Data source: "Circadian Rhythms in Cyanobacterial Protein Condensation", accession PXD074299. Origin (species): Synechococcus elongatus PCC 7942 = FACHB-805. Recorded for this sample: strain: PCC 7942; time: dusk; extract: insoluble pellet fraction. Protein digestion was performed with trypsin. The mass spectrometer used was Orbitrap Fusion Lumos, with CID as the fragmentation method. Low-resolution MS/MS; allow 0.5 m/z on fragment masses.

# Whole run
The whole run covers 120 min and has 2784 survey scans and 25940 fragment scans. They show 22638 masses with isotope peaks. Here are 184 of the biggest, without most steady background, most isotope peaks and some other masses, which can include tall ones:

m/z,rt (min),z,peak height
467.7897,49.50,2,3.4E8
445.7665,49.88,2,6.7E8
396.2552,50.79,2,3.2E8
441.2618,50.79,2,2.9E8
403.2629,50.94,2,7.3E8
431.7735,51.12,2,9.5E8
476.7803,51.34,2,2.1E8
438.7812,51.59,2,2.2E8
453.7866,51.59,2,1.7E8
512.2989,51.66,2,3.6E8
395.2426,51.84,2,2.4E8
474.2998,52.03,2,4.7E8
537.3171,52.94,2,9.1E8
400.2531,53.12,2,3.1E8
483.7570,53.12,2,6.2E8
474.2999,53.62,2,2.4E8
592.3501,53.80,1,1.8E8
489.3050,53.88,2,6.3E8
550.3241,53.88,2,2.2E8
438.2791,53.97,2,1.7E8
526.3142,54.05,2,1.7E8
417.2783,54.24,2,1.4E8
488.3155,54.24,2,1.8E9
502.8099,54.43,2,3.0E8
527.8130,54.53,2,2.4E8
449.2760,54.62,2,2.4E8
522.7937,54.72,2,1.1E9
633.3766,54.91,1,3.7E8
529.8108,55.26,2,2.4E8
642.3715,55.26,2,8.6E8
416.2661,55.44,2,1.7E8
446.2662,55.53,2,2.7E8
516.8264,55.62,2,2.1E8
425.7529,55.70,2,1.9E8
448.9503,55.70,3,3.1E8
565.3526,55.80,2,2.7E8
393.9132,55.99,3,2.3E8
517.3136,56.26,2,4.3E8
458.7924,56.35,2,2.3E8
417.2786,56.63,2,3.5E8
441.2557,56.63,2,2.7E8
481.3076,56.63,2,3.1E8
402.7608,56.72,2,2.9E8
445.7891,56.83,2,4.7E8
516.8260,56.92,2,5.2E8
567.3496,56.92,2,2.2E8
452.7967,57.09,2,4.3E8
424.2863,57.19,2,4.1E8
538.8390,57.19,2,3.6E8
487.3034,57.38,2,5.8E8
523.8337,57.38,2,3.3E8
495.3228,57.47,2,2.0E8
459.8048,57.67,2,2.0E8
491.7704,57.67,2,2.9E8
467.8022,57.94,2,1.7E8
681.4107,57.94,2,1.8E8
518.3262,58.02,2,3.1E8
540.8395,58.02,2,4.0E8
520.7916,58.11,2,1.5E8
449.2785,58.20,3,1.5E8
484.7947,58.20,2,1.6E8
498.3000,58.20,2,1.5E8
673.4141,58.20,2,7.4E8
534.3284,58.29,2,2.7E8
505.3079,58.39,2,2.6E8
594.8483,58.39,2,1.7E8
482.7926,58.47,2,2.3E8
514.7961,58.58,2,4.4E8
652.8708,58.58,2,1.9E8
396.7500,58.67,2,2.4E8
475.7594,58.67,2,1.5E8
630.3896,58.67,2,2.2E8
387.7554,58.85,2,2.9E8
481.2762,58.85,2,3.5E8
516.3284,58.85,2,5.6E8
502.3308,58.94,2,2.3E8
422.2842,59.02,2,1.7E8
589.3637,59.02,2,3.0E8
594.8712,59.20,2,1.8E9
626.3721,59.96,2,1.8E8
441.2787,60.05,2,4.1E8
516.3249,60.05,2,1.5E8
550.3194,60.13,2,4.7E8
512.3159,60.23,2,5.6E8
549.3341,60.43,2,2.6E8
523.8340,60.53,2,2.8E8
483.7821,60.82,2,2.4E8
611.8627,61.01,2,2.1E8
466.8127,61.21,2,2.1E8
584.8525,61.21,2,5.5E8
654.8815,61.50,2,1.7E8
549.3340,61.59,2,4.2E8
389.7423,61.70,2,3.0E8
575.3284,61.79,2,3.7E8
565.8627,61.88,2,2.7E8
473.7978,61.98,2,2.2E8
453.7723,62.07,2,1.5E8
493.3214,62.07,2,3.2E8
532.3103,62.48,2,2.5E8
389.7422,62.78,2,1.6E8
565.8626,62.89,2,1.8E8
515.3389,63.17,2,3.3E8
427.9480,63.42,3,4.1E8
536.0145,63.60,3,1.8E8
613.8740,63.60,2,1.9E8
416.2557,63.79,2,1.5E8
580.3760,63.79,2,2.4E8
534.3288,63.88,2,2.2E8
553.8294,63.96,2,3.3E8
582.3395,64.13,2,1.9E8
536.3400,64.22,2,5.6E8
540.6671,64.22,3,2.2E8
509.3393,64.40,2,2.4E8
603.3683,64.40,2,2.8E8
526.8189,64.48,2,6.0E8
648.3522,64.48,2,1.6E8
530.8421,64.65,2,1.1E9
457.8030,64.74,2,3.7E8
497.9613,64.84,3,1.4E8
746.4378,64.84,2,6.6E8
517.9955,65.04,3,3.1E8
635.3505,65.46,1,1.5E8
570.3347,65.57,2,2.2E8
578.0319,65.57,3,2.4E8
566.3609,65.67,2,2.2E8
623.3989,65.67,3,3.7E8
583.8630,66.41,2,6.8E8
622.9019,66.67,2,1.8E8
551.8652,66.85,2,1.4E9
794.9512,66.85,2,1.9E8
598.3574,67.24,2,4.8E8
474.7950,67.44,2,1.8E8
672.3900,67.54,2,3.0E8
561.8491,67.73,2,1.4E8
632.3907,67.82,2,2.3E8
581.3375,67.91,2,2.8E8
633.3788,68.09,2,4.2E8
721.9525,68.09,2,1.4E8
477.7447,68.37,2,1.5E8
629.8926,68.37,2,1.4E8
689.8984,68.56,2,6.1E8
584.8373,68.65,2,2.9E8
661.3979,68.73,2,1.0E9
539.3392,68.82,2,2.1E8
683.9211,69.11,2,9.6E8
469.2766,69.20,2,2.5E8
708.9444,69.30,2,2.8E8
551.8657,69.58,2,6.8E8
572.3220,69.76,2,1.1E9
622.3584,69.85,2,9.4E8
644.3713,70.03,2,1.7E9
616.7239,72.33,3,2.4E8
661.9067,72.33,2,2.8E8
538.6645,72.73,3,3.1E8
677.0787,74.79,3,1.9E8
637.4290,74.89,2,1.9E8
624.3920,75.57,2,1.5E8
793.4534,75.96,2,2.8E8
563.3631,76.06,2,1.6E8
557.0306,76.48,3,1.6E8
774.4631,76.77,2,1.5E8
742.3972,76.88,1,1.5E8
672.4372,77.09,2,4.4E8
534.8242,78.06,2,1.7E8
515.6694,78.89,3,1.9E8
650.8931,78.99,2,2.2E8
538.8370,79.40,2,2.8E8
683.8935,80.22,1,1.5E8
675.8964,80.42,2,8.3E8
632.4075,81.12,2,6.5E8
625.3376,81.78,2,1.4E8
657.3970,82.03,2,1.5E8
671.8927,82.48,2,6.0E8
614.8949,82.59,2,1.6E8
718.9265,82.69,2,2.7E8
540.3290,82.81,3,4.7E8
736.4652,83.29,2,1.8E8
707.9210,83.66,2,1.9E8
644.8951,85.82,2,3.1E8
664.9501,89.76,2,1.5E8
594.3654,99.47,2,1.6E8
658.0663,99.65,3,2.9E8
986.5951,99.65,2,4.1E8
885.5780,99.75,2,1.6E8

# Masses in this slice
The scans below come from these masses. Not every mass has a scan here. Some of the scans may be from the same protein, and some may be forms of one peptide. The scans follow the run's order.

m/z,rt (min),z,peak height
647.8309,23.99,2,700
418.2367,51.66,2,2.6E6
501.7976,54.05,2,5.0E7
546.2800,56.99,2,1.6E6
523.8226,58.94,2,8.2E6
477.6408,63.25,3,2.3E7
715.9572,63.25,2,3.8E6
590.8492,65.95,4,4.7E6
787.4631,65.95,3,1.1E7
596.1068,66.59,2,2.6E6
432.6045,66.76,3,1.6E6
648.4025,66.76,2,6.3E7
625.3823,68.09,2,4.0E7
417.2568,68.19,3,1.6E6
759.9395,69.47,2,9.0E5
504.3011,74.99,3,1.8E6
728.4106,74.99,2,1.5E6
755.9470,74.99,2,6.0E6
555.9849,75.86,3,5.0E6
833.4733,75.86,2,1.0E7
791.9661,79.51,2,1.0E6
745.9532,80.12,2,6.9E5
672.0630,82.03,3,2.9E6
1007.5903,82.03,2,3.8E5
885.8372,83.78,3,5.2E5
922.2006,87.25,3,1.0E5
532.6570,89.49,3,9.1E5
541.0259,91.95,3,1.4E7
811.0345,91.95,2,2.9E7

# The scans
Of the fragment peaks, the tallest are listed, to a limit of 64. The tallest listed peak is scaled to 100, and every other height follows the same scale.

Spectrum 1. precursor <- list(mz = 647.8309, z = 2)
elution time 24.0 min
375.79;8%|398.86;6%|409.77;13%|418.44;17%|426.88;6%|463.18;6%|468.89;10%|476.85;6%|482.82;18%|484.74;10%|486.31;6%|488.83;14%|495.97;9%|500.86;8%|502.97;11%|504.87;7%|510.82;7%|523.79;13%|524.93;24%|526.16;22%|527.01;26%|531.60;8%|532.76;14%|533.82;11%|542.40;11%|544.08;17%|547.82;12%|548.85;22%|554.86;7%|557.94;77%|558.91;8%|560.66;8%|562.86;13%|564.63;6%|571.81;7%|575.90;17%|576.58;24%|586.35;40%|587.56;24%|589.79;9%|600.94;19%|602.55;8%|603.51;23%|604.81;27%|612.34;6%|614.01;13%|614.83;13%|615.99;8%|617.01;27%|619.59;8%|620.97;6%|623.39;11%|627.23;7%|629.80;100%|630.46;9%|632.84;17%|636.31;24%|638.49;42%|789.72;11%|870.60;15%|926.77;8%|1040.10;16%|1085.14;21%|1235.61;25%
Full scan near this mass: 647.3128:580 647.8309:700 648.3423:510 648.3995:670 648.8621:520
Assigned peaks: nothing assigned
Top candidate: unidentified

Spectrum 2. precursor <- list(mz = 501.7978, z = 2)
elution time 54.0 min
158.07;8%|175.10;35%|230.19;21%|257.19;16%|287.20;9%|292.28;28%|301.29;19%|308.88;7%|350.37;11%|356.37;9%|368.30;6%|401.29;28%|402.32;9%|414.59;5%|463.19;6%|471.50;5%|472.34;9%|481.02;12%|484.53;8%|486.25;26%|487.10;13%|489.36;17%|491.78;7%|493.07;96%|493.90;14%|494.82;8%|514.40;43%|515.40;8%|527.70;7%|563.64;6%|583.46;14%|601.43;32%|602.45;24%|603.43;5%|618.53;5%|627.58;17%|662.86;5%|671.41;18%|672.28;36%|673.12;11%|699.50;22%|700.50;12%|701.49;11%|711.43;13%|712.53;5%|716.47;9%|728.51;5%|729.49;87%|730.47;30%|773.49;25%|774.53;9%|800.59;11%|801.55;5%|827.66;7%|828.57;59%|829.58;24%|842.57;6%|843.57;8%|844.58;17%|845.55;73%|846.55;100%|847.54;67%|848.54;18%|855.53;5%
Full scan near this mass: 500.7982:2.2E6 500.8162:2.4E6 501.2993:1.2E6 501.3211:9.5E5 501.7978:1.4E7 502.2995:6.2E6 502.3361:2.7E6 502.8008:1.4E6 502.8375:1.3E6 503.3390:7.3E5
Assigned peaks: y1 +R (175.10) | y3 +QV (402.32) | y4 +S (489.36) | y5 +I (602.45) | y6 +N (716.47) | b1 +[+229.1629]-G (287.20) | b2 +N (401.29) | b3 +I (514.40) | b4 +S (601.43) | b5 +Q (729.49) | b6 +V (828.57) | y2-NH3 (257.19) | y4-NH3 (472.34) | y6-NH3 (699.50) | b4-H2O (583.46) | b5-H2O (711.43) | a6 (800.59) | precursor-H2O(2+) (493.07) | b3 isotope (515.40) | y5 isotope (603.43) | y6-NH3 isotope (700.50) | b5 isotope (730.47) | b6 isotope (829.58)
Top candidate: [+229.1629]-GNISQVR
P(correct): 99%
Source protein: DNA-directed RNA polymerase subunit beta' (rpoC2, Q31N15)

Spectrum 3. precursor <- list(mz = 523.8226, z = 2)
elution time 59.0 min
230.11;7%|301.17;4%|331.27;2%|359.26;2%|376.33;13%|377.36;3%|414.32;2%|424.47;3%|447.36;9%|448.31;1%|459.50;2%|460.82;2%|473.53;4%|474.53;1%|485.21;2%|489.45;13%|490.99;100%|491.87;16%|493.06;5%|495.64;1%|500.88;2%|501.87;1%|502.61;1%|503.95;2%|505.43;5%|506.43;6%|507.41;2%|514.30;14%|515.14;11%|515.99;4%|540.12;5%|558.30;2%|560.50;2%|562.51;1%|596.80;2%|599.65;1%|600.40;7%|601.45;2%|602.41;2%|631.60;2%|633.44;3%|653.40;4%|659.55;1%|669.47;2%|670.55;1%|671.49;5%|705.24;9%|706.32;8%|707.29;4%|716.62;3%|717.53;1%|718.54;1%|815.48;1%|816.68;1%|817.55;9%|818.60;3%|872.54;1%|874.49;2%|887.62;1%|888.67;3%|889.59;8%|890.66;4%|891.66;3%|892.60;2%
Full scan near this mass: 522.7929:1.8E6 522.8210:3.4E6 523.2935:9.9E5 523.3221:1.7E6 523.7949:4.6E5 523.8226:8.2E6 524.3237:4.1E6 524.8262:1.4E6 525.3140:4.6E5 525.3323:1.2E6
Assigned peaks: y1 +K[+229.1629] (376.33) | y2 +L (489.45) | y5 +GGL (716.62) | y6 +T (817.55) | y7(2+) +Q (473.53) | b2 +TQ (230.11) | b6 (558.30) | b7 +L (671.49) | b7-H2O (653.40) | y1 isotope (377.36) | y5 isotope (717.53) | y6 isotope (818.60)
Top candidate: TQTGGLLK[+229.1629]
P(correct): 99%
Source protein: DNA-directed RNA polymerase subunit beta' (rpoC2, Q31N15)

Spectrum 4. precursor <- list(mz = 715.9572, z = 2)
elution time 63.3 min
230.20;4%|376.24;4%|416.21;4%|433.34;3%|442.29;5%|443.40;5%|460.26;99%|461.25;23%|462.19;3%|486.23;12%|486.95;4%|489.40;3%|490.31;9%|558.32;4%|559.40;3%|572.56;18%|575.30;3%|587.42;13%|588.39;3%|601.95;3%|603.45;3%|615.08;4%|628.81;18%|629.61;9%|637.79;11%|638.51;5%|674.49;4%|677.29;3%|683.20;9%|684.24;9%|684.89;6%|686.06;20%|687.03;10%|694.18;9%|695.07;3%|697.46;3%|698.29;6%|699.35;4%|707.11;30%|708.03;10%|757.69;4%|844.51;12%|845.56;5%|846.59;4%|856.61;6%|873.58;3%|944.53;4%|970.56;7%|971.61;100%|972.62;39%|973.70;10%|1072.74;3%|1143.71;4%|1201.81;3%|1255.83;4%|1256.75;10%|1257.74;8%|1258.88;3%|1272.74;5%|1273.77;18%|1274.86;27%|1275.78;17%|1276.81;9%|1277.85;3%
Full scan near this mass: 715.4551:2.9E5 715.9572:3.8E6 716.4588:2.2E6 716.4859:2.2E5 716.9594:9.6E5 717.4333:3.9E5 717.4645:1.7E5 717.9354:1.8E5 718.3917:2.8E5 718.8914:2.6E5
Assigned peaks: y4 (460.26) | y5 +D (575.30) | y6 +V (674.49) | y8 +GL (844.51) | b1 +[+229.1629]-K[+229.1629] (587.42) | b4 +GLV (856.61) | b5 +D (971.61) | b5(2+) (486.23) | b6 +T (1072.74) | b7 +A (1143.71) | b7(2+) (572.56) | b8 +L (1256.75) | b8(2+) (628.81) | y4-H2O (442.29) | y5-NH3 (558.32) | precursor-H2O(2+) (707.11) | y4 isotope (461.25) | b1 isotope (588.39) | y8 isotope (845.56) | b5 isotope (972.62) | b8 isotope (1257.74)
Top candidate: [+229.1629]-K[+229.1629]GLVDTALR
P(correct): 99%
Source protein: DNA-directed RNA polymerase subunit beta' (rpoC2, Q31N15)

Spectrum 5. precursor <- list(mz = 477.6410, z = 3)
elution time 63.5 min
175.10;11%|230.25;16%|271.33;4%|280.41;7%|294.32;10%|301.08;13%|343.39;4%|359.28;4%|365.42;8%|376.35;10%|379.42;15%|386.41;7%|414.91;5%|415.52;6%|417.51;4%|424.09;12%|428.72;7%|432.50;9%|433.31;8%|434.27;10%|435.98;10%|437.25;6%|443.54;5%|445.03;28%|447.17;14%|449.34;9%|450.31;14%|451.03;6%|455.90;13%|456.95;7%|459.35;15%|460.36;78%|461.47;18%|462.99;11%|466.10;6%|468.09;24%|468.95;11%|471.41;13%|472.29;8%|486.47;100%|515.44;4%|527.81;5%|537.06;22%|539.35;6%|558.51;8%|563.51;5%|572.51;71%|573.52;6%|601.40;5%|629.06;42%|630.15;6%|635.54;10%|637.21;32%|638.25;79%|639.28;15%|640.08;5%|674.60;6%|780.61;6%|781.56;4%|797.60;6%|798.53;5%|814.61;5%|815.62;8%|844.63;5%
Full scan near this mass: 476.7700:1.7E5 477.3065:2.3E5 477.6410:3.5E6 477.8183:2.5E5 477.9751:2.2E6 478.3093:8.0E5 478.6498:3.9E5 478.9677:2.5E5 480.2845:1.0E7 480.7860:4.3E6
Same neutral mass as scan 4, at another charge and at about the same time. Shared peaks include scan 4's b5(2+), b7(2+), b8(2+), y4 and y8.
Assigned peaks: y1 +R (175.10) | y3 +AL (359.28) | y4 +T (460.36) | y8 (844.63) | b1(2+) +[+229.1629]-K[+229.1629] (294.32) | b3(2+) +GL (379.42) | b5(2+) +VD (486.47) | b6(2+) +T (537.06) | b7(2+) +A (572.51) | b8(2+) +L (629.06) | y4 isotope (461.47)
Top candidate: [+229.1629]-K[+229.1629]GLVDTALR
P(correct): 99%
Source protein: DNA-directed RNA polymerase subunit beta' (rpoC2, Q31N15)

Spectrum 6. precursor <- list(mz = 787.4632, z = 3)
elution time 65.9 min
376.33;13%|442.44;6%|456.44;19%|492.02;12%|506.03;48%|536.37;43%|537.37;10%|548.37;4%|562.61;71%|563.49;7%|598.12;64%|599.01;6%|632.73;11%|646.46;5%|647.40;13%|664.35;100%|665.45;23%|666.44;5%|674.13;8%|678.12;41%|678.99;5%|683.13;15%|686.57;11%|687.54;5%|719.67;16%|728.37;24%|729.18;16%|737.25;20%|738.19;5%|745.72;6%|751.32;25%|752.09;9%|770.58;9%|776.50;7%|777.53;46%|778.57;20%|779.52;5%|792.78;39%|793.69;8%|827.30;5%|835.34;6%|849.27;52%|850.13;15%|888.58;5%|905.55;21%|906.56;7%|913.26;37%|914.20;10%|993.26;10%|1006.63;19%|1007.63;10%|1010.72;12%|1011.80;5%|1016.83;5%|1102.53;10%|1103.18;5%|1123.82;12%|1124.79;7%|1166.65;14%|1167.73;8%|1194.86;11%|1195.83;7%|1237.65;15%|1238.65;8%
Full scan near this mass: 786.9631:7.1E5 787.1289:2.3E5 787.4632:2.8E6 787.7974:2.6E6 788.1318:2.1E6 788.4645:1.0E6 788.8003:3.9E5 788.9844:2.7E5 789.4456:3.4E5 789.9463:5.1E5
Assigned peaks: y1 +K[+229.1629] (376.33) | y2 +C[+57.0215] (536.37) | y3 +Q (664.35) | y4 +I (777.53) | y5 +Q (905.55) | y6 +T (1006.63) | y7 +C[+57.0215] (1166.65) | y8 +A (1237.65) | y14(2+) (1016.83) | b2 +[+229.1629]-VK[+229.1629] (686.57) | b5(2+) +PGA (456.44) | b6 +V (1010.72) | b6(2+) (506.03) | b7 +I (1123.82) | b7(2+) (562.61) | b8 +A (1194.86) | b8(2+) (598.12) | b9(2+) +C[+57.0215] (678.12) | b10(2+) +T (728.37) | b11(2+) +Q (792.78) | b12(2+) +I (849.27) | b13(2+) +Q (913.26) | b14(2+) +C[+57.0215] (993.26) | y3-H2O (646.46) | y3-NH3 (647.40) | y5-NH3 (888.58) | b10-H2O(2+) (719.67) | y2 isotope (537.37) | y3 isotope (665.45) | b2 isotope (687.54) | y4 isotope (778.57) | y5 isotope (906.56) | y6 isotope (1007.63) | b6 isotope (1011.80) | b7 isotope (1124.79) | y7 isotope (1167.73) | b8 isotope (1195.83) | y8 isotope (1238.65)
Top candidate: [+229.1629]-VK[+229.1629]PGAVIAC[+57.0215]TQIQC[+57.0215]K[+229.1629]
P(correct): 99%
Source protein: DNA-directed RNA polymerase subunit beta' (rpoC2, Q31N15)

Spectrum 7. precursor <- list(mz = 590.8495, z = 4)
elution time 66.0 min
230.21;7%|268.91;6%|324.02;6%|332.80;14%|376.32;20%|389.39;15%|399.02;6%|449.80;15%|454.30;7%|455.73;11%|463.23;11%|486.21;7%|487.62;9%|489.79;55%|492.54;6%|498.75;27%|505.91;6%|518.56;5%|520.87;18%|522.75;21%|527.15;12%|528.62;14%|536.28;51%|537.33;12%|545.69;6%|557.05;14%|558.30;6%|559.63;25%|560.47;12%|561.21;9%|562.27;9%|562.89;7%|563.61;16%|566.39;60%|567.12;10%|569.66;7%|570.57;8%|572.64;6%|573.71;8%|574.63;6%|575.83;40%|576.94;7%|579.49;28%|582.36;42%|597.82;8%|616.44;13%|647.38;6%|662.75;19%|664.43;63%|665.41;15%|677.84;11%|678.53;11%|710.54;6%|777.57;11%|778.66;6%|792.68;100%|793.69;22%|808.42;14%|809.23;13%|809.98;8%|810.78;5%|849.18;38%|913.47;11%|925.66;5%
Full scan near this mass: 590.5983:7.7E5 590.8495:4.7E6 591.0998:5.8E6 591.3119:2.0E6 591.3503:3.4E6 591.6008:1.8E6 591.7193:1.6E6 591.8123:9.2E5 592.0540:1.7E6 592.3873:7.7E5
The same neutral mass as scan 6, at another charge and at about the same time. Shared peaks include scan 6's b9(2+), b11(2+), b12(2+), b13(2+), y1, y2, y3 and y4.
Assigned peaks: y1 +K[+229.1629] (376.32) | y2 +C[+57.0215] (536.28) | y2(2+) (268.91) | y3 +Q (664.43) | y3(2+) (332.80) | y4 +I (777.57) | y4(2+) (389.39) | b6(2+) (505.91) | b8(2+) +IA (597.82) | b9(2+) +C[+57.0215] (677.84) | b11(2+) +TQ (792.68) | b12(2+) +I (849.18) | b13(2+) +Q (913.47) | y3-NH3 (647.38) | y2 isotope (537.33) | y3 isotope (665.41) | y4 isotope (778.66)
Top candidate: [+229.1629]-VK[+229.1629]PGAVIAC[+57.0215]TQIQC[+57.0215]K[+229.1629]
P(correct): 99%
Source protein: DNA-directed RNA polymerase subunit beta' (rpoC2, Q31N15)

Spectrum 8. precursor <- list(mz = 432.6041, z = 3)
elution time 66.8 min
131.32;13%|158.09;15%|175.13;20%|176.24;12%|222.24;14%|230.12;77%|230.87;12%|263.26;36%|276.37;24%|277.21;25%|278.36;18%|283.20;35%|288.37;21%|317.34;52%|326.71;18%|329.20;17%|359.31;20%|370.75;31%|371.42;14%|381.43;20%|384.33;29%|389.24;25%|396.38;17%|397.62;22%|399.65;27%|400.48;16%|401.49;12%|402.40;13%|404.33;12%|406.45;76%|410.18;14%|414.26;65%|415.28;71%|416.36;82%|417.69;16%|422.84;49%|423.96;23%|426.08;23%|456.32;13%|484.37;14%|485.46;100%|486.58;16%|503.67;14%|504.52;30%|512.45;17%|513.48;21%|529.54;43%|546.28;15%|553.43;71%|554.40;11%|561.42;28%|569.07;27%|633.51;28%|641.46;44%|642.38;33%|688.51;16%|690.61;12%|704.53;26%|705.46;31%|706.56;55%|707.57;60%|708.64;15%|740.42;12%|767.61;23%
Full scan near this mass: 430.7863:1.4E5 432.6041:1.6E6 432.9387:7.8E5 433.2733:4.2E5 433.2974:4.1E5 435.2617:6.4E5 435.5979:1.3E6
Assigned peaks: y1 +R (175.13) | y2 +L (288.37) | y3 +Q (416.36) | y4 +L (529.54) | y5(2+) +Q (329.20) | y7(2+) +PG (406.45) | b2 +[+229.1629]-AI (414.26) | b3 +A (485.46) | b6 +PGQ (767.61) | b6(2+) (384.33) | b9(2+) +LQL (561.42) | y4-NH3 (512.45) | b2-H2O (396.38) | b3 isotope (486.58)
Top candidate: [+229.1629]-AIAPGQLQLR
P(correct): 99%
Source protein: DNA-directed RNA polymerase subunit beta' (rpoC2, Q31N15)

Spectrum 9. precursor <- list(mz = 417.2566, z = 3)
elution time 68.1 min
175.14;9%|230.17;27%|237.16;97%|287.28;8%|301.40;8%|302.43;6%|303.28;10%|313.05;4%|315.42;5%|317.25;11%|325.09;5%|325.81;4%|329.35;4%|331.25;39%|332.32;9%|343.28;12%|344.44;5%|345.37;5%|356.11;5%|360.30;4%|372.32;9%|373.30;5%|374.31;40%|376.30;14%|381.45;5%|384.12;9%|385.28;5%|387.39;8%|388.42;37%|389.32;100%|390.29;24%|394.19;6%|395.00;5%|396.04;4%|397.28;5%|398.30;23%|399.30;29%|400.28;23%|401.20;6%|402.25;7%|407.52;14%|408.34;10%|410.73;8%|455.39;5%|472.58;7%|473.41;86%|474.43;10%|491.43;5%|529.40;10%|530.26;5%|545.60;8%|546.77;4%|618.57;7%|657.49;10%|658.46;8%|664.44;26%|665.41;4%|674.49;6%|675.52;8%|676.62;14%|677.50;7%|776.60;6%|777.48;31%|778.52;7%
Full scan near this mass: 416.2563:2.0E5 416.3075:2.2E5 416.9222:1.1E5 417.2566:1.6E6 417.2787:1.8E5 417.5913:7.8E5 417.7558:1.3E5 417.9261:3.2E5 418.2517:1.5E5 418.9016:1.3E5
Assigned peaks: y1 +K[+229.1629] (376.30) | y2 +P (473.41) | y2(2+) (237.16) | y4 +AL (657.49) | y4(2+) (329.35) | b4 (664.44) | b5 +L (777.48) | b5(2+) (389.32) | y2-H2O (455.39) | y2 isotope (474.43) | b4 isotope (665.41) | b5 isotope (778.52)
Top candidate: [+229.1629]-FSEALPK[+229.1629]
P(correct): 95%
Source protein: Acetyl-coenzyme A synthetase (acsA, Q31NI7)

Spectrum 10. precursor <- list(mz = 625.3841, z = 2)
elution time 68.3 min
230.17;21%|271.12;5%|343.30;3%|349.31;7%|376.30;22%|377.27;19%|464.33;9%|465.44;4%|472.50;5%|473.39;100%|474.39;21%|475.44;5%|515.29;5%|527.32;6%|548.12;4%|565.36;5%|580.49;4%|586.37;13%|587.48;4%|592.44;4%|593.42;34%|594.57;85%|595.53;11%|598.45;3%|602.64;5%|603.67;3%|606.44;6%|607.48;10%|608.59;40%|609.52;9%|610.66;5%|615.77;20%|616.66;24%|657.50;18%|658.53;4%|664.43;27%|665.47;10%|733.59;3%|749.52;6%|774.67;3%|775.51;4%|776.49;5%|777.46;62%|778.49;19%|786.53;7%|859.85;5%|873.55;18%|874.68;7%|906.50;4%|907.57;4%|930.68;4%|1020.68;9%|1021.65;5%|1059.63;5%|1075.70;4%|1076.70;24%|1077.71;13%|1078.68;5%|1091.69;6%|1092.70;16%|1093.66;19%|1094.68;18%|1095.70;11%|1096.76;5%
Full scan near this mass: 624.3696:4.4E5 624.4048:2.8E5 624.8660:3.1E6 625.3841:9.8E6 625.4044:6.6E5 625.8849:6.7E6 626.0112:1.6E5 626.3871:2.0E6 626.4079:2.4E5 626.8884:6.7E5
Same neutral mass as scan 9, in a different charge state and at about the same time. Recurring here: that scan's b4, b5, y1, y2 and y4.
Assigned peaks: y1 +K[+229.1629] (376.30) | y2 +P (473.39) | y3 +L (586.37) | y4 +A (657.50) | y5 +E (786.53) | y6 +S (873.55) | b1 +[+229.1629]-F (377.27) | b2 +S (464.33) | b3 +E (593.42) | b4 +A (664.43) | b5 +L (777.46) | a1 (349.31) | a3 (565.36) | a5 (749.52) | precursor-H2O(2+) (616.66) | y2 isotope (474.39) | y3 isotope (587.48) | y4 isotope (658.53) | b4 isotope (665.47) | b5 isotope (778.49) | y6 isotope (874.68)
Top candidate: [+229.1629]-FSEALPK[+229.1629]
P(correct): 99%
Source protein: Acetyl-coenzyme A synthetase (acsA, Q31NI7)

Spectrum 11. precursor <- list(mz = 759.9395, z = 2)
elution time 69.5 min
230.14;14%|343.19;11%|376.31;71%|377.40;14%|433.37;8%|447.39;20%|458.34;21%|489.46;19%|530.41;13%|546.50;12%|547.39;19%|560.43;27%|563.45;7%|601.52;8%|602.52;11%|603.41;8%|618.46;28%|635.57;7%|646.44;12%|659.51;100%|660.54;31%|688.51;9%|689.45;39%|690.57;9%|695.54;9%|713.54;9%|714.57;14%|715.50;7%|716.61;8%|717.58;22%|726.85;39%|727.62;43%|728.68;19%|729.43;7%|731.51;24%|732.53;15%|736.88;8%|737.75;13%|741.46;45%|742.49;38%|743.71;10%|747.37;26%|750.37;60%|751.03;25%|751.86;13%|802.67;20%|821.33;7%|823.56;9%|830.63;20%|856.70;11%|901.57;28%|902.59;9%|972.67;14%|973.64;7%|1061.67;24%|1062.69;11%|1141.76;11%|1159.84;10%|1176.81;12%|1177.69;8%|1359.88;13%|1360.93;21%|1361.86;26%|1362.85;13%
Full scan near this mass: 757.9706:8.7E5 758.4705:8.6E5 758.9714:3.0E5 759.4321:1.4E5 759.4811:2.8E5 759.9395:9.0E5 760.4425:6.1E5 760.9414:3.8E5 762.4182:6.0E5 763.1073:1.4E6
Assigned peaks: y1 +K[+229.1629] (376.31) | y2 +G (433.37) | y4 +GG (547.39) | y6 +AA (689.45) | y7 +I (802.67) | y9 +C[+57.0215]V (1061.67) | y10 +D (1176.81) | b1 +[+229.1629]-I (343.19) | b2 +D (458.34) | b4 +C[+57.0215]V (717.58) | b5 +I (830.63) | b7 +AA (972.67) | y4-NH3 (530.41) | y5 or b3 (618.46) | b6 or y8 (901.57) | precursor-H2O(2+) (751.03) | y1 isotope (377.40) | y6 isotope (690.57) | b7 isotope (973.64) | y9 isotope (1062.69) | y10 isotope (1177.69)
Top candidate: [+229.1629]-IDC[+57.0215]VIAAGGGK[+229.1629]
P(correct): 99%
Source protein: Glycerol dehydrogenase (Synpcc7942_1653, Q31MN6)

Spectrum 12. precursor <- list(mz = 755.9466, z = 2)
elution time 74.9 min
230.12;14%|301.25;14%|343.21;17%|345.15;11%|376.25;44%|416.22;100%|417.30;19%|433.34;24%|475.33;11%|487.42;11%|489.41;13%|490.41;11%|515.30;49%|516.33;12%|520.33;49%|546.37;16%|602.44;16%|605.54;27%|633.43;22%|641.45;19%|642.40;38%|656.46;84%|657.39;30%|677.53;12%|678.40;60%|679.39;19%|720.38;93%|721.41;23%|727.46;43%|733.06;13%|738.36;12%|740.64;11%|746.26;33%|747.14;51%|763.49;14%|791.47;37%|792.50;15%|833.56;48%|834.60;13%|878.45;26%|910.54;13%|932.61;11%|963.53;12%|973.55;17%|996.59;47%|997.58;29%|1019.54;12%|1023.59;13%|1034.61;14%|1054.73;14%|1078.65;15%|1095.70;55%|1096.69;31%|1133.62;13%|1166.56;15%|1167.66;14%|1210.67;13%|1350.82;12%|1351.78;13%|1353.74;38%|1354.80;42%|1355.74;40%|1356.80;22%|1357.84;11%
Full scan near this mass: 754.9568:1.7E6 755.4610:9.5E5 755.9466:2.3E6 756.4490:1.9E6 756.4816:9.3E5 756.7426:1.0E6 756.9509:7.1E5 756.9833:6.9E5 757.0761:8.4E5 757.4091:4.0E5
Assigned peaks: y1 +K[+229.1629] (376.25) | y2 +G (433.34) | y3 +S (520.33) | y4 +L (633.43) | y5 +S (720.38) | y6 +L (833.56) | y7 +Y (996.59) | y8 +V (1095.70) | y9 +D (1210.67) | b1 +[+229.1629]-A (301.25) | b2 +D (416.22) | b3 +V (515.30) | b4 +Y (678.40) | b5 +L (791.47) | b6 +S (878.45) | b8 +LS (1078.65) | b7-H2O (973.55) | a3 (487.42) | a5 (763.49) | a7 (963.53) | precursor-H2O(2+) (747.14) | b3 isotope (516.33) | b4 isotope (679.39) | y5 isotope (721.41) | b5 isotope (792.50) | y6 isotope (834.60) | y7 isotope (997.58) | y8 isotope (1096.69)
Top candidate: [+229.1629]-ADVYLSLSGK[+229.1629]
P(correct): 99%
Source protein: inositol-phosphate phosphatase (Synpcc7942_0173, Q31RW4)

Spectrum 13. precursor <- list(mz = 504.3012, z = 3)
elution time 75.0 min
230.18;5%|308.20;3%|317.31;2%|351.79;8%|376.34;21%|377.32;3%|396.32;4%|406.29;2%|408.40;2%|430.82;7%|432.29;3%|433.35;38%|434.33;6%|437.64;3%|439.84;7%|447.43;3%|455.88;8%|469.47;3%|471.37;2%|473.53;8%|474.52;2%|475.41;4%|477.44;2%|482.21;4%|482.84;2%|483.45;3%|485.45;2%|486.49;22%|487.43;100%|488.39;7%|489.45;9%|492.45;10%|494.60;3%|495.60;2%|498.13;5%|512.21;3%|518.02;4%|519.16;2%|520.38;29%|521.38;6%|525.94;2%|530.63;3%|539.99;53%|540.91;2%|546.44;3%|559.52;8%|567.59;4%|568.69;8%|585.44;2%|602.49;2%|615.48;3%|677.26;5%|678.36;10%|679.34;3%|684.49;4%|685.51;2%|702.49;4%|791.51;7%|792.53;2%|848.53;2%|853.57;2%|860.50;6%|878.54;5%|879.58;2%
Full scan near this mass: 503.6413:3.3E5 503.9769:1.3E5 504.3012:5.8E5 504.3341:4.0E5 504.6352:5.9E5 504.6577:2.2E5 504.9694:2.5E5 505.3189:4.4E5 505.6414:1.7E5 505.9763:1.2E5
Same neutral mass as scan 12, at another charge and at about the same time. Shared peaks include scan 12's b4, b5, b6, y1, y2 and y3.
Assigned peaks: y1 +K[+229.1629] (376.34) | y2 +G (433.35) | y3 +S (520.38) | b4 (678.36) | b5 +L (791.51) | b5(2+) (396.32) | b6 +S (878.54) | b6(2+) (439.84) | b8(2+) +LS (539.99) | b9(2+) +G (568.69) | y4-H2O (615.48) | y5-H2O(2+) (351.79) | b6-H2O (860.50) | b9-H2O(2+) (559.52) | a3 or b7-H2O(2+) (487.43) | y1 isotope (377.32) | y2 isotope (434.33) | y3 isotope (521.38) | b4 isotope (679.34) | b5 isotope (792.53) | b6 isotope (879.58)
Top candidate: [+229.1629]-ADVYLSLSGK[+229.1629]
P(correct): 99%
Source protein: inositol-phosphate phosphatase (Synpcc7942_0173, Q31RW4)

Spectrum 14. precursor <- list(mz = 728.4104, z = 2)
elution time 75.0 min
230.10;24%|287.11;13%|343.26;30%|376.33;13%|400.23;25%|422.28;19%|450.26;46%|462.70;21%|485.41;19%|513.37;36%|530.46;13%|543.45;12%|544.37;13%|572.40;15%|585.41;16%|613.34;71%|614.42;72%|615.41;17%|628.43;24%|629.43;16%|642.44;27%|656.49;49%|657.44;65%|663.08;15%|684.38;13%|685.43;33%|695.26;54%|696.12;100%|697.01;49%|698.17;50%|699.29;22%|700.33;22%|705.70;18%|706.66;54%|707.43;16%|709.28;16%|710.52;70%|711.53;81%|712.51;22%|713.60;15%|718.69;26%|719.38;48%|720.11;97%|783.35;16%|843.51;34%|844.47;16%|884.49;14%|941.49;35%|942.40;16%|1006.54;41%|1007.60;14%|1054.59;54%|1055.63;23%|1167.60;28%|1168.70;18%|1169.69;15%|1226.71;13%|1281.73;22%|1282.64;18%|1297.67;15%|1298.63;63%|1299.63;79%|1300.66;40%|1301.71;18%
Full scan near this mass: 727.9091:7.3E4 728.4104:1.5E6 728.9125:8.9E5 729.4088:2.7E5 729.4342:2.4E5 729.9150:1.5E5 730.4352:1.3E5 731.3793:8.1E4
Assigned peaks: y5 (572.40) | y8 +LGT (843.51) | y9 +Y (1006.54) | b1 +[+229.1629]-G (287.11) | b2 +Y (450.26) | b3 +Y (613.34) | b5 +LG (783.35) | b6 +T (884.49) | b7 +G (941.49) | b8 +I (1054.59) | b9 +L (1167.60) | b10 +N (1281.73) | a2 (422.28) | a3 or y10(2+) (585.41) | precursor-H2O(2+) (719.38) | y8 isotope (844.47) | b7 isotope (942.40) | y9 isotope (1007.60) | b8 isotope (1055.63) | b9 isotope (1168.70) | b10 isotope (1282.64)
Top candidate: [+229.1629]-GYYLGTGILNR
P(correct): 99%
Source protein: WYL domain-containing protein (Synpcc7942_2278, Q31KW1)

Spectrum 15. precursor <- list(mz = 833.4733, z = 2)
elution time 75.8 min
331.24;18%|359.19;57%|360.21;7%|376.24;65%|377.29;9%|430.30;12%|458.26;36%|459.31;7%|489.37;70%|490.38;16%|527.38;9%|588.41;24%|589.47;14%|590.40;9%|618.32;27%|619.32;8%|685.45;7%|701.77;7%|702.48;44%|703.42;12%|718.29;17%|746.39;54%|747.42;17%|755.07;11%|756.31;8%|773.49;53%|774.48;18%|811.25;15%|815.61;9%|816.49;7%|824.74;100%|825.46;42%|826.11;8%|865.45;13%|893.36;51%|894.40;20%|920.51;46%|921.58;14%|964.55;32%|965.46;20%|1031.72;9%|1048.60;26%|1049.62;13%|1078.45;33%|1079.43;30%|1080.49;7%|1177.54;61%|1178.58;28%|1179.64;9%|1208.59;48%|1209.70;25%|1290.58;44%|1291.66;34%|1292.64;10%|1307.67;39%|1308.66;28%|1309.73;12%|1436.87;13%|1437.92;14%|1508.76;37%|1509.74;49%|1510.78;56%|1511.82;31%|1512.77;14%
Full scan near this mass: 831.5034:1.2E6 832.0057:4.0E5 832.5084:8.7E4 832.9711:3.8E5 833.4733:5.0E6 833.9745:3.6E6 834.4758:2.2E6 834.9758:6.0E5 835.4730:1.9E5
Assigned peaks: y1 +K[+229.1629] (376.24) | y2 +L (489.37) | y3 +V (588.41) | y4 +N (702.48) | y5 +A (773.49) | y6 +F (920.51) | y7 +Q (1048.60) | y8 +C[+57.0215] (1208.59) | y9 +V (1307.67) | b1 +[+229.1629]-E (359.19) | b2 +V (458.26) | b3 +C[+57.0215] (618.32) | b4 +Q (746.39) | b5 +F (893.36) | b6 +A (964.55) | b7 +N (1078.45) | b8 +V (1177.54) | b9 +L (1290.58) | y4-NH3 (685.45) | a1 (331.24) | a2 (430.30) | a4 (718.29) | a5 (865.45) | precursor-H2O(2+) (824.74) | precursor-NH3(2+) (825.46) | b1 isotope (360.21) | y1 isotope (377.29) | b2 isotope (459.31) | y2 isotope (490.38) | b3 isotope (619.32) | y4 isotope (703.42) | b4 isotope (747.42) | y5 isotope (774.48) | b5 isotope (894.40) | y6 isotope (921.58) | b6 isotope (965.46) | y7 isotope (1049.62) | b8 isotope (1178.58) | y8 isotope (1209.70) | b9 isotope (1291.66) | y9 isotope (1308.66)
Top candidate: [+229.1629]-EVC[+57.0215]QFANVLK[+229.1629]
P(correct): 99%
Source protein: Acetyl-coenzyme A synthetase (acsA, Q31NI7)

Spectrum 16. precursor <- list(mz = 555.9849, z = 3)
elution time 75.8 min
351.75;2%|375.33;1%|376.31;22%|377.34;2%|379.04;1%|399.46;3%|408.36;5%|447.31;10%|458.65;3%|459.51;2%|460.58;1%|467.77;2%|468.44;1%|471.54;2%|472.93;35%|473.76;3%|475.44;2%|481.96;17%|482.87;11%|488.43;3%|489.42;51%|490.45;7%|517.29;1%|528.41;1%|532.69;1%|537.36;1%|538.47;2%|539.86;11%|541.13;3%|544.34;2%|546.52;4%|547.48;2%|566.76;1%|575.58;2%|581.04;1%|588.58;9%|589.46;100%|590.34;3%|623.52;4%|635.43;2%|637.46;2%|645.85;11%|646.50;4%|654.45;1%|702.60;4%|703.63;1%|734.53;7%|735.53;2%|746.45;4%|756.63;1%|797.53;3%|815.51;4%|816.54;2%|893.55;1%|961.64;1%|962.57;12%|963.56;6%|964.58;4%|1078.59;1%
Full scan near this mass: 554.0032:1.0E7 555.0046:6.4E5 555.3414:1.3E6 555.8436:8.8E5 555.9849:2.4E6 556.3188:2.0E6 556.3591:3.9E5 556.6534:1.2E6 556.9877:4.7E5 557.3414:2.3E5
Same neutral mass as scan 15, at another charge and at about the same time. The peaks in common include scan 15's b4, b5, b6, b7, y1, y2, y3 and y4.
Assigned peaks: y1 +K[+229.1629] (376.31) | y2 +L (489.42) | y3 +V (588.58) | y4 +N (702.60) | b4 (746.45) | b5 +F (893.55) | b5(2+) (447.31) | b6 +A (964.58) | b7 +N (1078.59) | b7(2+) (539.86) | b8(2+) +V (589.46) | b9(2+) +L (645.85) | y1 isotope (377.34) | y2 isotope (490.45) | y4 isotope (703.63)
Top candidate: [+229.1629]-EVC[+57.0215]QFANVLK[+229.1629]
P(correct): 99%
Source protein: Acetyl-coenzyme A synthetase (acsA, Q31NI7)

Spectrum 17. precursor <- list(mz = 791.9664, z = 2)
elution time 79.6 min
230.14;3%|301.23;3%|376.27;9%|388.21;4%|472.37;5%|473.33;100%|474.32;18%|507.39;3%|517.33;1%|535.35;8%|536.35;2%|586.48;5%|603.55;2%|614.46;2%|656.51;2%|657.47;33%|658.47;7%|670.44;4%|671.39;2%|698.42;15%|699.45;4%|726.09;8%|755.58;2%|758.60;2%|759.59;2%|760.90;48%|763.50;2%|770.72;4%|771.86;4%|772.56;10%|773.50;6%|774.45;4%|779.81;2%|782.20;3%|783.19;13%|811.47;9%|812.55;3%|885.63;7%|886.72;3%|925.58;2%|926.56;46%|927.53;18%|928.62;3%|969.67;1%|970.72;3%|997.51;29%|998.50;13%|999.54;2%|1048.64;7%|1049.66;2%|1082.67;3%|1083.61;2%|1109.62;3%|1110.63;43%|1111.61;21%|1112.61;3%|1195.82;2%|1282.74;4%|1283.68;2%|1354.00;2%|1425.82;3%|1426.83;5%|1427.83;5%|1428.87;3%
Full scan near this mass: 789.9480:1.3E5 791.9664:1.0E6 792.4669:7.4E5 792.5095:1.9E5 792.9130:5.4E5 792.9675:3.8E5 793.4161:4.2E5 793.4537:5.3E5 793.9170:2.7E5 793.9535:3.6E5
Assigned peaks: y1 +K[+229.1629] (376.27) | y2 +P (473.33) | y3 +I (586.48) | y4 +A (657.47) | y5 +D (772.56) | y6 +I (885.63) | y7 +Y (1048.64) | y8 +F (1195.82) | y9 +S (1282.74) | b1 +[+229.1629]-A (301.23) | b2 +S (388.21) | b3 +F (535.35) | b4 +Y (698.42) | b5 +I (811.47) | b6 +D (926.56) | b7 +A (997.51) | b8 +I (1110.63) | b3-H2O (517.33) | a3 (507.39) | a4 (670.44) | a8 (1082.67) | precursor-H2O(2+) (783.19) | y2 isotope (474.32) | b3 isotope (536.35) | y4 isotope (658.47) | b4 isotope (699.45) | y5 isotope (773.50) | b5 isotope (812.55) | y6 isotope (886.72) | b6 isotope (927.53) | b7 isotope (998.50) | y7 isotope (1049.66) | b8 isotope (1111.61) | y9 isotope (1283.68)
Top candidate: [+229.1629]-ASFYIDAIPK[+229.1629]
P(correct): 99%
Source protein: Penicillin V acylase. Cysteine peptidase. MEROPS family C59 (Synpcc7942_2150, Q31L89)

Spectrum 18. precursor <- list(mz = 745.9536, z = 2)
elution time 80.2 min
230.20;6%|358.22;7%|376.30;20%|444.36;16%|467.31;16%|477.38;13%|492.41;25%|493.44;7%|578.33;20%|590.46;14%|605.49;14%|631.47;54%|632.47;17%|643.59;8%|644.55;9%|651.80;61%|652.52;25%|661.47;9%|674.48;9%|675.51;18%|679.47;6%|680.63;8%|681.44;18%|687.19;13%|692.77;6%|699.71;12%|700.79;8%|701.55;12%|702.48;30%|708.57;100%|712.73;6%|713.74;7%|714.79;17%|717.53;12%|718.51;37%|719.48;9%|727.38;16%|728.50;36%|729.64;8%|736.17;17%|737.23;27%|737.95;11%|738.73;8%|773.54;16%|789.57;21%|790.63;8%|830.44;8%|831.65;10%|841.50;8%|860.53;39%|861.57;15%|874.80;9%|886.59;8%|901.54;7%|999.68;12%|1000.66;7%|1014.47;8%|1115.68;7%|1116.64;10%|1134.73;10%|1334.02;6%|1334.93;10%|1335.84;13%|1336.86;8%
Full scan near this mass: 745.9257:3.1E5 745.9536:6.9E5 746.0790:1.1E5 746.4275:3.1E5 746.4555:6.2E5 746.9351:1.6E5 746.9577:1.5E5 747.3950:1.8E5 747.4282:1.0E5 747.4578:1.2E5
Assigned peaks: y1 +K[+229.1629] (376.30) | y2 +T (477.38) | y4 +PG (631.47) | y5 +A (702.48) | y6 +A (773.54) | y7 +L (886.59) | y8 +L (999.68) | b2 +[+229.1629]-FN[+0.9840] (492.41) | b3 +L (605.49) | b4 +L (718.51) | b5 +A (789.57) | b6 +A (860.53) | b9 +PGT (1115.68) | y1-H2O (358.22) | b4-NH3 (701.55) | precursor-H2O(2+) (737.23) | b2 isotope (493.44) | y4 isotope (632.47) | b4 isotope (719.48) | b5 isotope (790.63) | b6 isotope (861.57) | y8 isotope (1000.66)
Top candidate: [+229.1629]-FN[+0.9840]LLAAPGTK[+229.1629]
P(correct): 98%
Source protein: DNA-directed RNA polymerase subunit beta' (rpoC2, Q31N15)

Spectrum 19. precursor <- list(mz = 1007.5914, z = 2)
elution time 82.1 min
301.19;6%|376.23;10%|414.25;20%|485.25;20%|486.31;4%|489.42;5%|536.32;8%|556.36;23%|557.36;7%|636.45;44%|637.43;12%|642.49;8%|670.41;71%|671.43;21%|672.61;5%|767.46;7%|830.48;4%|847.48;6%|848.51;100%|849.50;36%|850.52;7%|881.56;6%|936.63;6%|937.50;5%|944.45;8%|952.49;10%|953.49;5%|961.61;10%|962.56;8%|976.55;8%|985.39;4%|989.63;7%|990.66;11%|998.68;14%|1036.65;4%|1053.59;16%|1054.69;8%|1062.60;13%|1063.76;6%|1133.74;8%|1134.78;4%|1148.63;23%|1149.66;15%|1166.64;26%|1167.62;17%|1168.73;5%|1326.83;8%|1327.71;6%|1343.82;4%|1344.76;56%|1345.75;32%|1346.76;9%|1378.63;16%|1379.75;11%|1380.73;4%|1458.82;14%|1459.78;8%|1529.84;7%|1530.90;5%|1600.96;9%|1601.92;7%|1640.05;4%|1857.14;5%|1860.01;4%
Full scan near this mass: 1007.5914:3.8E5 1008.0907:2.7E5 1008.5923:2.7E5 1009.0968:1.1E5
Assigned peaks: y1 +K[+229.1629] (376.23) | y2 +L (489.42) | y3 +F (636.45) | y5 +PD (848.51) | y6 +I (961.61) | y7 +T (1062.60) | y8 +A (1133.74) | y10 +PN (1344.76) | y11 +N (1458.82) | y12 +A (1529.84) | y13 +A (1600.96) | b1 +[+229.1629]-A (301.19) | b2 +I (414.25) | b3 +A (485.25) | b4 +A (556.36) | b5 +N (670.41) | b6 +P (767.46) | b7 +N (881.56) | b8 +A (952.49) | b9 +T (1053.59) | b10 +I (1166.64) | b12 +PD (1378.63) | y5-H2O (830.48) | y10-H2O (1326.83) | b9-NH3 (1036.65) | b10-H2O (1148.63) | a5 (642.49) | precursor-H2O(2+) (998.68) | b3 isotope (486.31) | b4 isotope (557.36) | y3 isotope (637.43) | b5 isotope (671.43) | y5 isotope (849.50) | b8 isotope (953.49) | y6 isotope (962.56) | b9 isotope (1054.69) | y7 isotope (1063.76) | y8 isotope (1134.78) | b10 isotope (1167.62) | y10 isotope (1345.75) | b12 isotope (1379.75) | y11 isotope (1459.78) | y12 isotope (1530.90) | y13 isotope (1601.92)
Top candidate: [+229.1629]-AIAANPNATIPDFLK[+229.1629]
P(correct): 99%
Source protein: Uncharacterized protein (Synpcc7942_1267, Q31NS2)

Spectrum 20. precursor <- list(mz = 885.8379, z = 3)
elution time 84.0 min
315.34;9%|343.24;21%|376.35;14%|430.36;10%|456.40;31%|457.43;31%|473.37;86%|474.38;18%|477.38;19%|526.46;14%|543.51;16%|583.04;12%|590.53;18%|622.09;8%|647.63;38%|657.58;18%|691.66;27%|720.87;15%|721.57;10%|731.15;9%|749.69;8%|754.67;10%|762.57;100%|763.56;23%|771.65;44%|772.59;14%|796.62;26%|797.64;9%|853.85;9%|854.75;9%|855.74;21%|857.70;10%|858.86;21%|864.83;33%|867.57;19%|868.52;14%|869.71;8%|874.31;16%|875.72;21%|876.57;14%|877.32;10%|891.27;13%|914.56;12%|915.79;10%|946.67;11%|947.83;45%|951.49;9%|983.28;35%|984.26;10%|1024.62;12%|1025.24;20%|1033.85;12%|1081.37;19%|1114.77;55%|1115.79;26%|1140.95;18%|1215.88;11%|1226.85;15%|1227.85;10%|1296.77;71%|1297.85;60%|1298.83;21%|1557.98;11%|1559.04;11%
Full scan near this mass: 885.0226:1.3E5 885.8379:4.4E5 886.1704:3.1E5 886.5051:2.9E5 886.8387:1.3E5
Assigned peaks: y1 +K[+229.1629] (376.35) | y2 +T (477.38) | y3 +L (590.53) | y4 +T (691.66) | y5 +A (762.57) | y6 +I (875.72) | y7 +A (946.67) | y9 +PA (1114.77) | y10 +T (1215.88) | y15(2+) (951.49) | b1 +[+229.1629]-I (343.24) | b2 +L (456.40) | b5 +GLQ (754.67) | b6 +C[+57.0215] (914.56) | b7(2+) +H (526.46) | b8(2+) +L (583.04) | b9(2+) +E (647.63) | b10(2+) +M[+15.9949] (720.87) | b11(2+) +T (771.65) | b13(2+) +PA (855.74) | b14(2+) +A (891.27) | b15(2+) +I (947.83) | b16(2+) +A (983.28) | b17(2+) +T (1033.85) | b19(2+) +LT (1140.95) | y6-H2O (857.70) | b17-H2O(2+) (1024.62) | b18-H2O(2+) (1081.37) | a1 (315.34) | y5 isotope (763.56) | y6 isotope (876.57) | y9 isotope (1115.79)
Top candidate: [+229.1629]-ILGLQC[+57.0215]HLEM[+15.9949]TPAAIATLTK[+229.1629]
P(correct): 99%
Source protein: Probable amidotransferase (Synpcc7942_1536, Q31N03)

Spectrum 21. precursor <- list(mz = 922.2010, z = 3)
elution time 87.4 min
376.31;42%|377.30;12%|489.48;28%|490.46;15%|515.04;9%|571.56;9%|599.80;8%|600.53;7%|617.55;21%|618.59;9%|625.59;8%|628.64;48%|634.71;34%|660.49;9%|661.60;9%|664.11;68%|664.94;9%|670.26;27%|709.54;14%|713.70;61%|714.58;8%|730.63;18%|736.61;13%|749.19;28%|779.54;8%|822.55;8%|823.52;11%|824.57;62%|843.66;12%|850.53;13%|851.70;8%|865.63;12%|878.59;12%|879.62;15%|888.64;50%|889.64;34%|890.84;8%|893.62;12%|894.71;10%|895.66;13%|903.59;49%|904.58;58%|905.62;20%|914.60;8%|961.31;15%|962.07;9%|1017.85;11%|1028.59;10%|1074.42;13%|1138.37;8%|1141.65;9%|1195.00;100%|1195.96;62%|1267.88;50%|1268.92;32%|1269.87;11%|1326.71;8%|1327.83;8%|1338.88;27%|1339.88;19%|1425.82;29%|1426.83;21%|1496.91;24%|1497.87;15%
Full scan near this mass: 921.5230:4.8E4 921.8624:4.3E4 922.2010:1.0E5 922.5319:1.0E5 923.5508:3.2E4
Assigned peaks: y1 +K[+229.1629] (376.31) | y2 +I (489.48) | y3 +Q (617.55) | y4 +L (730.63) | y5 +L (843.66) | y6 +A (914.60) | y9 +PQQ (1267.88) | y9(2+) (634.71) | y10 +A (1338.88) | y10(2+) (670.26) | b6 (865.63) | b7 +Y (1028.59) | b7(2+) (515.04) | b8 +L (1141.65) | b8(2+) (571.56) | b9(2+) +G (599.80) | b10(2+) +G (628.64) | b11 +A (1326.71) | b11(2+) (664.11) | b12 +V (1425.82) | b12(2+) (713.70) | b13 +A (1496.91) | b13(2+) (749.19) | b17(2+) (961.31) | b18(2+) +L (1017.85) | b19(2+) +L (1074.42) | b20(2+) +Q (1138.37) | b21(2+) +I (1195.00) | y3-NH3 (600.53) | y9-H2O(2+) (625.59) | y1 isotope (377.30) | y3 isotope (618.59) | y9 isotope (1268.92) | b11 isotope (1327.83) | y10 isotope (1339.88) | b12 isotope (1426.83) | b13 isotope (1497.87)
Top candidate: [+229.1629]-SQSYGLYLGGAVAPQQALLQIK[+229.1629] picked at isotope +1
P(correct): 98%
Source protein: WYL domain-containing protein (Synpcc7942_2278, Q31KW1)

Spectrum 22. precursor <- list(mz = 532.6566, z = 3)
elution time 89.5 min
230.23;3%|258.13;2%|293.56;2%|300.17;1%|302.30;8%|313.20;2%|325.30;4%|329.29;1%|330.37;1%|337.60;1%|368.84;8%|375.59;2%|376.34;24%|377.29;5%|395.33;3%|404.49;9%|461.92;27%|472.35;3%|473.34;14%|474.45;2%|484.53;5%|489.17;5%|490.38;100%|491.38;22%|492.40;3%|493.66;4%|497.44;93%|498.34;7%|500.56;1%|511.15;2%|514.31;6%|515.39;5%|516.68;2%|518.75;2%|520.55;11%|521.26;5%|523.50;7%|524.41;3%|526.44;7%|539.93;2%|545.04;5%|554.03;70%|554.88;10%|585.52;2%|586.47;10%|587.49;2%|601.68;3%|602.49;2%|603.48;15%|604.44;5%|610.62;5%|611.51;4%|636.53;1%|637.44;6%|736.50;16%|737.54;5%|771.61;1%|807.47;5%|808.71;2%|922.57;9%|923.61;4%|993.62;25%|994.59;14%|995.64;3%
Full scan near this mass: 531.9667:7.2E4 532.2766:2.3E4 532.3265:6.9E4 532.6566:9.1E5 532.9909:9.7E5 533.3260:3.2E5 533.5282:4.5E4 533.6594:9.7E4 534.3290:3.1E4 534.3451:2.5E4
Assigned peaks: y1 +K[+229.1629] (376.34) | b7(2+) (497.44) | b8(2+) +L (554.03) | y2-NH3 (472.35) | y1 isotope (377.29)
Top candidate: [+229.1629]-YRTQ[+0.9840]TGGLLK[+229.1629]
P(correct): 75%
Next best: [+229.1629]-YRTQTGGLLK[+229.1629] picked at isotope +1 (prob. 10%)
Source protein: DNA-directed RNA polymerase subunit beta' (rpoC2, Q31N15)

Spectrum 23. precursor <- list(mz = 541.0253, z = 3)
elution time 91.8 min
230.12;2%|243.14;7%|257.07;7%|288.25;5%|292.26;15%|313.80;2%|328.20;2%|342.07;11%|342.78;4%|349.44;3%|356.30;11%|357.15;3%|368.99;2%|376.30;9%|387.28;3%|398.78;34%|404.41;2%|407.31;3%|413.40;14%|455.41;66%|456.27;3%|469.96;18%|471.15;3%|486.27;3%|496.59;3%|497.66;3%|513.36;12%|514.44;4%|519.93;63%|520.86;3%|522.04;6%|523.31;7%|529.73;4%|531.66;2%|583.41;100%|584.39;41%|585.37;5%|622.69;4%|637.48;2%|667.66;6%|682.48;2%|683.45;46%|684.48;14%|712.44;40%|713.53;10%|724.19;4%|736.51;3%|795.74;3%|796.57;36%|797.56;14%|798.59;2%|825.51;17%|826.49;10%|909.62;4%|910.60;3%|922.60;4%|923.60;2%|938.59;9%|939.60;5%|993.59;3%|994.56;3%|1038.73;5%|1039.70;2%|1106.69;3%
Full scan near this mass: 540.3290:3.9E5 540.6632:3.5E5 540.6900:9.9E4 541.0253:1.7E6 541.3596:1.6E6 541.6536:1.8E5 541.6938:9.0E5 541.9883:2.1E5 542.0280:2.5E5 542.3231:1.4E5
Assigned peaks: y2 +IR (288.25) | y3 +V (387.28) | y4 +V (486.27) | y5 +P (583.41) | y5(2+) (292.26) | y6 +E (712.44) | y7 +I (825.51) | y7(2+) (413.40) | y8 +I (938.59) | y8(2+) (469.96) | b4 (683.45) | b5 +I (796.57) | b5(2+) (398.78) | b6 +I (909.62) | b6(2+) (455.41) | b7 +E (1038.73) | b4 isotope (684.48) | y6 isotope (713.53) | b5 isotope (797.56) | y7 isotope (826.49) | b6 isotope (910.60) | y8 isotope (939.60) | b7 isotope (1039.70)
Top candidate: [+229.1629]-LQLVIIEPVVIR
P(correct): 99%
Source protein: DNA-directed RNA polymerase subunit beta' (rpoC2, Q31N15)

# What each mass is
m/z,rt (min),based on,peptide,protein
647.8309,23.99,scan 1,unassigned,-
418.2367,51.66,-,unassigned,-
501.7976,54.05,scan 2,[+229.1629]-GNISQVR,rpoC2
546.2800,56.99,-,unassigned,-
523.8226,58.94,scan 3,TQTGGLLK[+229.1629],rpoC2
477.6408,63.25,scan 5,[+229.1629]-K[+229.1629]GLVDTALR,rpoC2
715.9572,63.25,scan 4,[+229.1629]-K[+229.1629]GLVDTALR,rpoC2
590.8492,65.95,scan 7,[+229.1629]-VK[+229.1629]PGAVIAC[+57.0215]TQIQC[+57.0215]K[+229.1629],rpoC2
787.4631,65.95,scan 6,[+229.1629]-VK[+229.1629]PGAVIAC[+57.0215]TQIQC[+57.0215]K[+229.1629],rpoC2
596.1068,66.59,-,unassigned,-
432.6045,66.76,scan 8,[+229.1629]-AIAPGQLQLR,rpoC2
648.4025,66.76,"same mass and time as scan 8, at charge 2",[+229.1629]-AIAPGQLQLR,rpoC2
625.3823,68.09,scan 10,[+229.1629]-FSEALPK[+229.1629],acsA
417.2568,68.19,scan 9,[+229.1629]-FSEALPK[+229.1629],acsA
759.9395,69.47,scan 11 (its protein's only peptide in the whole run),[+229.1629]-IDC[+57.0215]VIAAGGGK[+229.1629],Glycerol dehydrogenase (Q31MN6) (rests on one peptide)
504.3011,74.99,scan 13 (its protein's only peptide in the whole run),[+229.1629]-ADVYLSLSGK[+229.1629],inositol-phosphate phosphatase (Q31RW4) (rests on one peptide)
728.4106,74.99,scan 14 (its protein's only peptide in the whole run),[+229.1629]-GYYLGTGILNR,WYL domain-containing protein (Q31KW1) (rests on one peptide)
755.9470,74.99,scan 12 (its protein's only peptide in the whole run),[+229.1629]-ADVYLSLSGK[+229.1629],inositol-phosphate phosphatase (Q31RW4) (rests on one peptide)
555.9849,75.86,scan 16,[+229.1629]-EVC[+57.0215]QFANVLK[+229.1629],acsA
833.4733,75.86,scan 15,[+229.1629]-EVC[+57.0215]QFANVLK[+229.1629],acsA
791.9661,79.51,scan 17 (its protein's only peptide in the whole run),[+229.1629]-ASFYIDAIPK[+229.1629],Penicillin V acylase. Cysteine peptidase. MEROPS family C59 (Q31L89) (rests on one peptide)
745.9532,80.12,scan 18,[+229.1629]-FN[+0.9840]LLAAPGTK[+229.1629],rpoC2
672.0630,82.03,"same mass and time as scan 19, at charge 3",[+229.1629]-AIAANPNATIPDFLK[+229.1629],Uncharacterized protein (Q31NS2)
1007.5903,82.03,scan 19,[+229.1629]-AIAANPNATIPDFLK[+229.1629],Uncharacterized protein (Q31NS2)
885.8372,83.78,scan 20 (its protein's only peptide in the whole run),[+229.1629]-ILGLQC[+57.0215]HLEM[+15.9949]TPAAIATLTK[+229.1629],Probable amidotransferase (Q31N03) (rests on one peptide)
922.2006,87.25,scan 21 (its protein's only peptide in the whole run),[+229.1629]-SQSYGLYLGGAVAPQQALLQIK[+229.1629] picked at isotope +1,WYL domain-containing protein (Q31KW1) (rests on one peptide)
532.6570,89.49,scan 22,[+229.1629]-YRTQ[+0.9840]TGGLLK[+229.1629] (uncertain),rpoC2
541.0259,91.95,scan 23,[+229.1629]-LQLVIIEPVVIR,rpoC2
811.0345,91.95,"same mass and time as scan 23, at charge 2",[+229.1629]-LQLVIIEPVVIR,rpoC2

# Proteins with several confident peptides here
- Scans 2, 3, 4, 5, 6, 7, 8, 18, 22 and 23: 8 peptides of DNA-directed RNA polymerase subunit beta' (rpoC2, Q31N15). These scans cover residues 139-145, 188-196, 572-581, 596-605, 828-839, 863-877 and 942-951 of its 1318 residues.
- Scans 9, 10, 15 and 16: 2 peptides of Acetyl-coenzyme A synthetase (acsA, Q31NI7). These scans cover residues 123-132 and 610-616 of its 656 residues.
- Scans 14 and 21: 2 peptides of WYL domain-containing protein (Synpcc7942_2278, Q31KW1). These scans cover residues 390-400 and 567-588 of its 715 residues.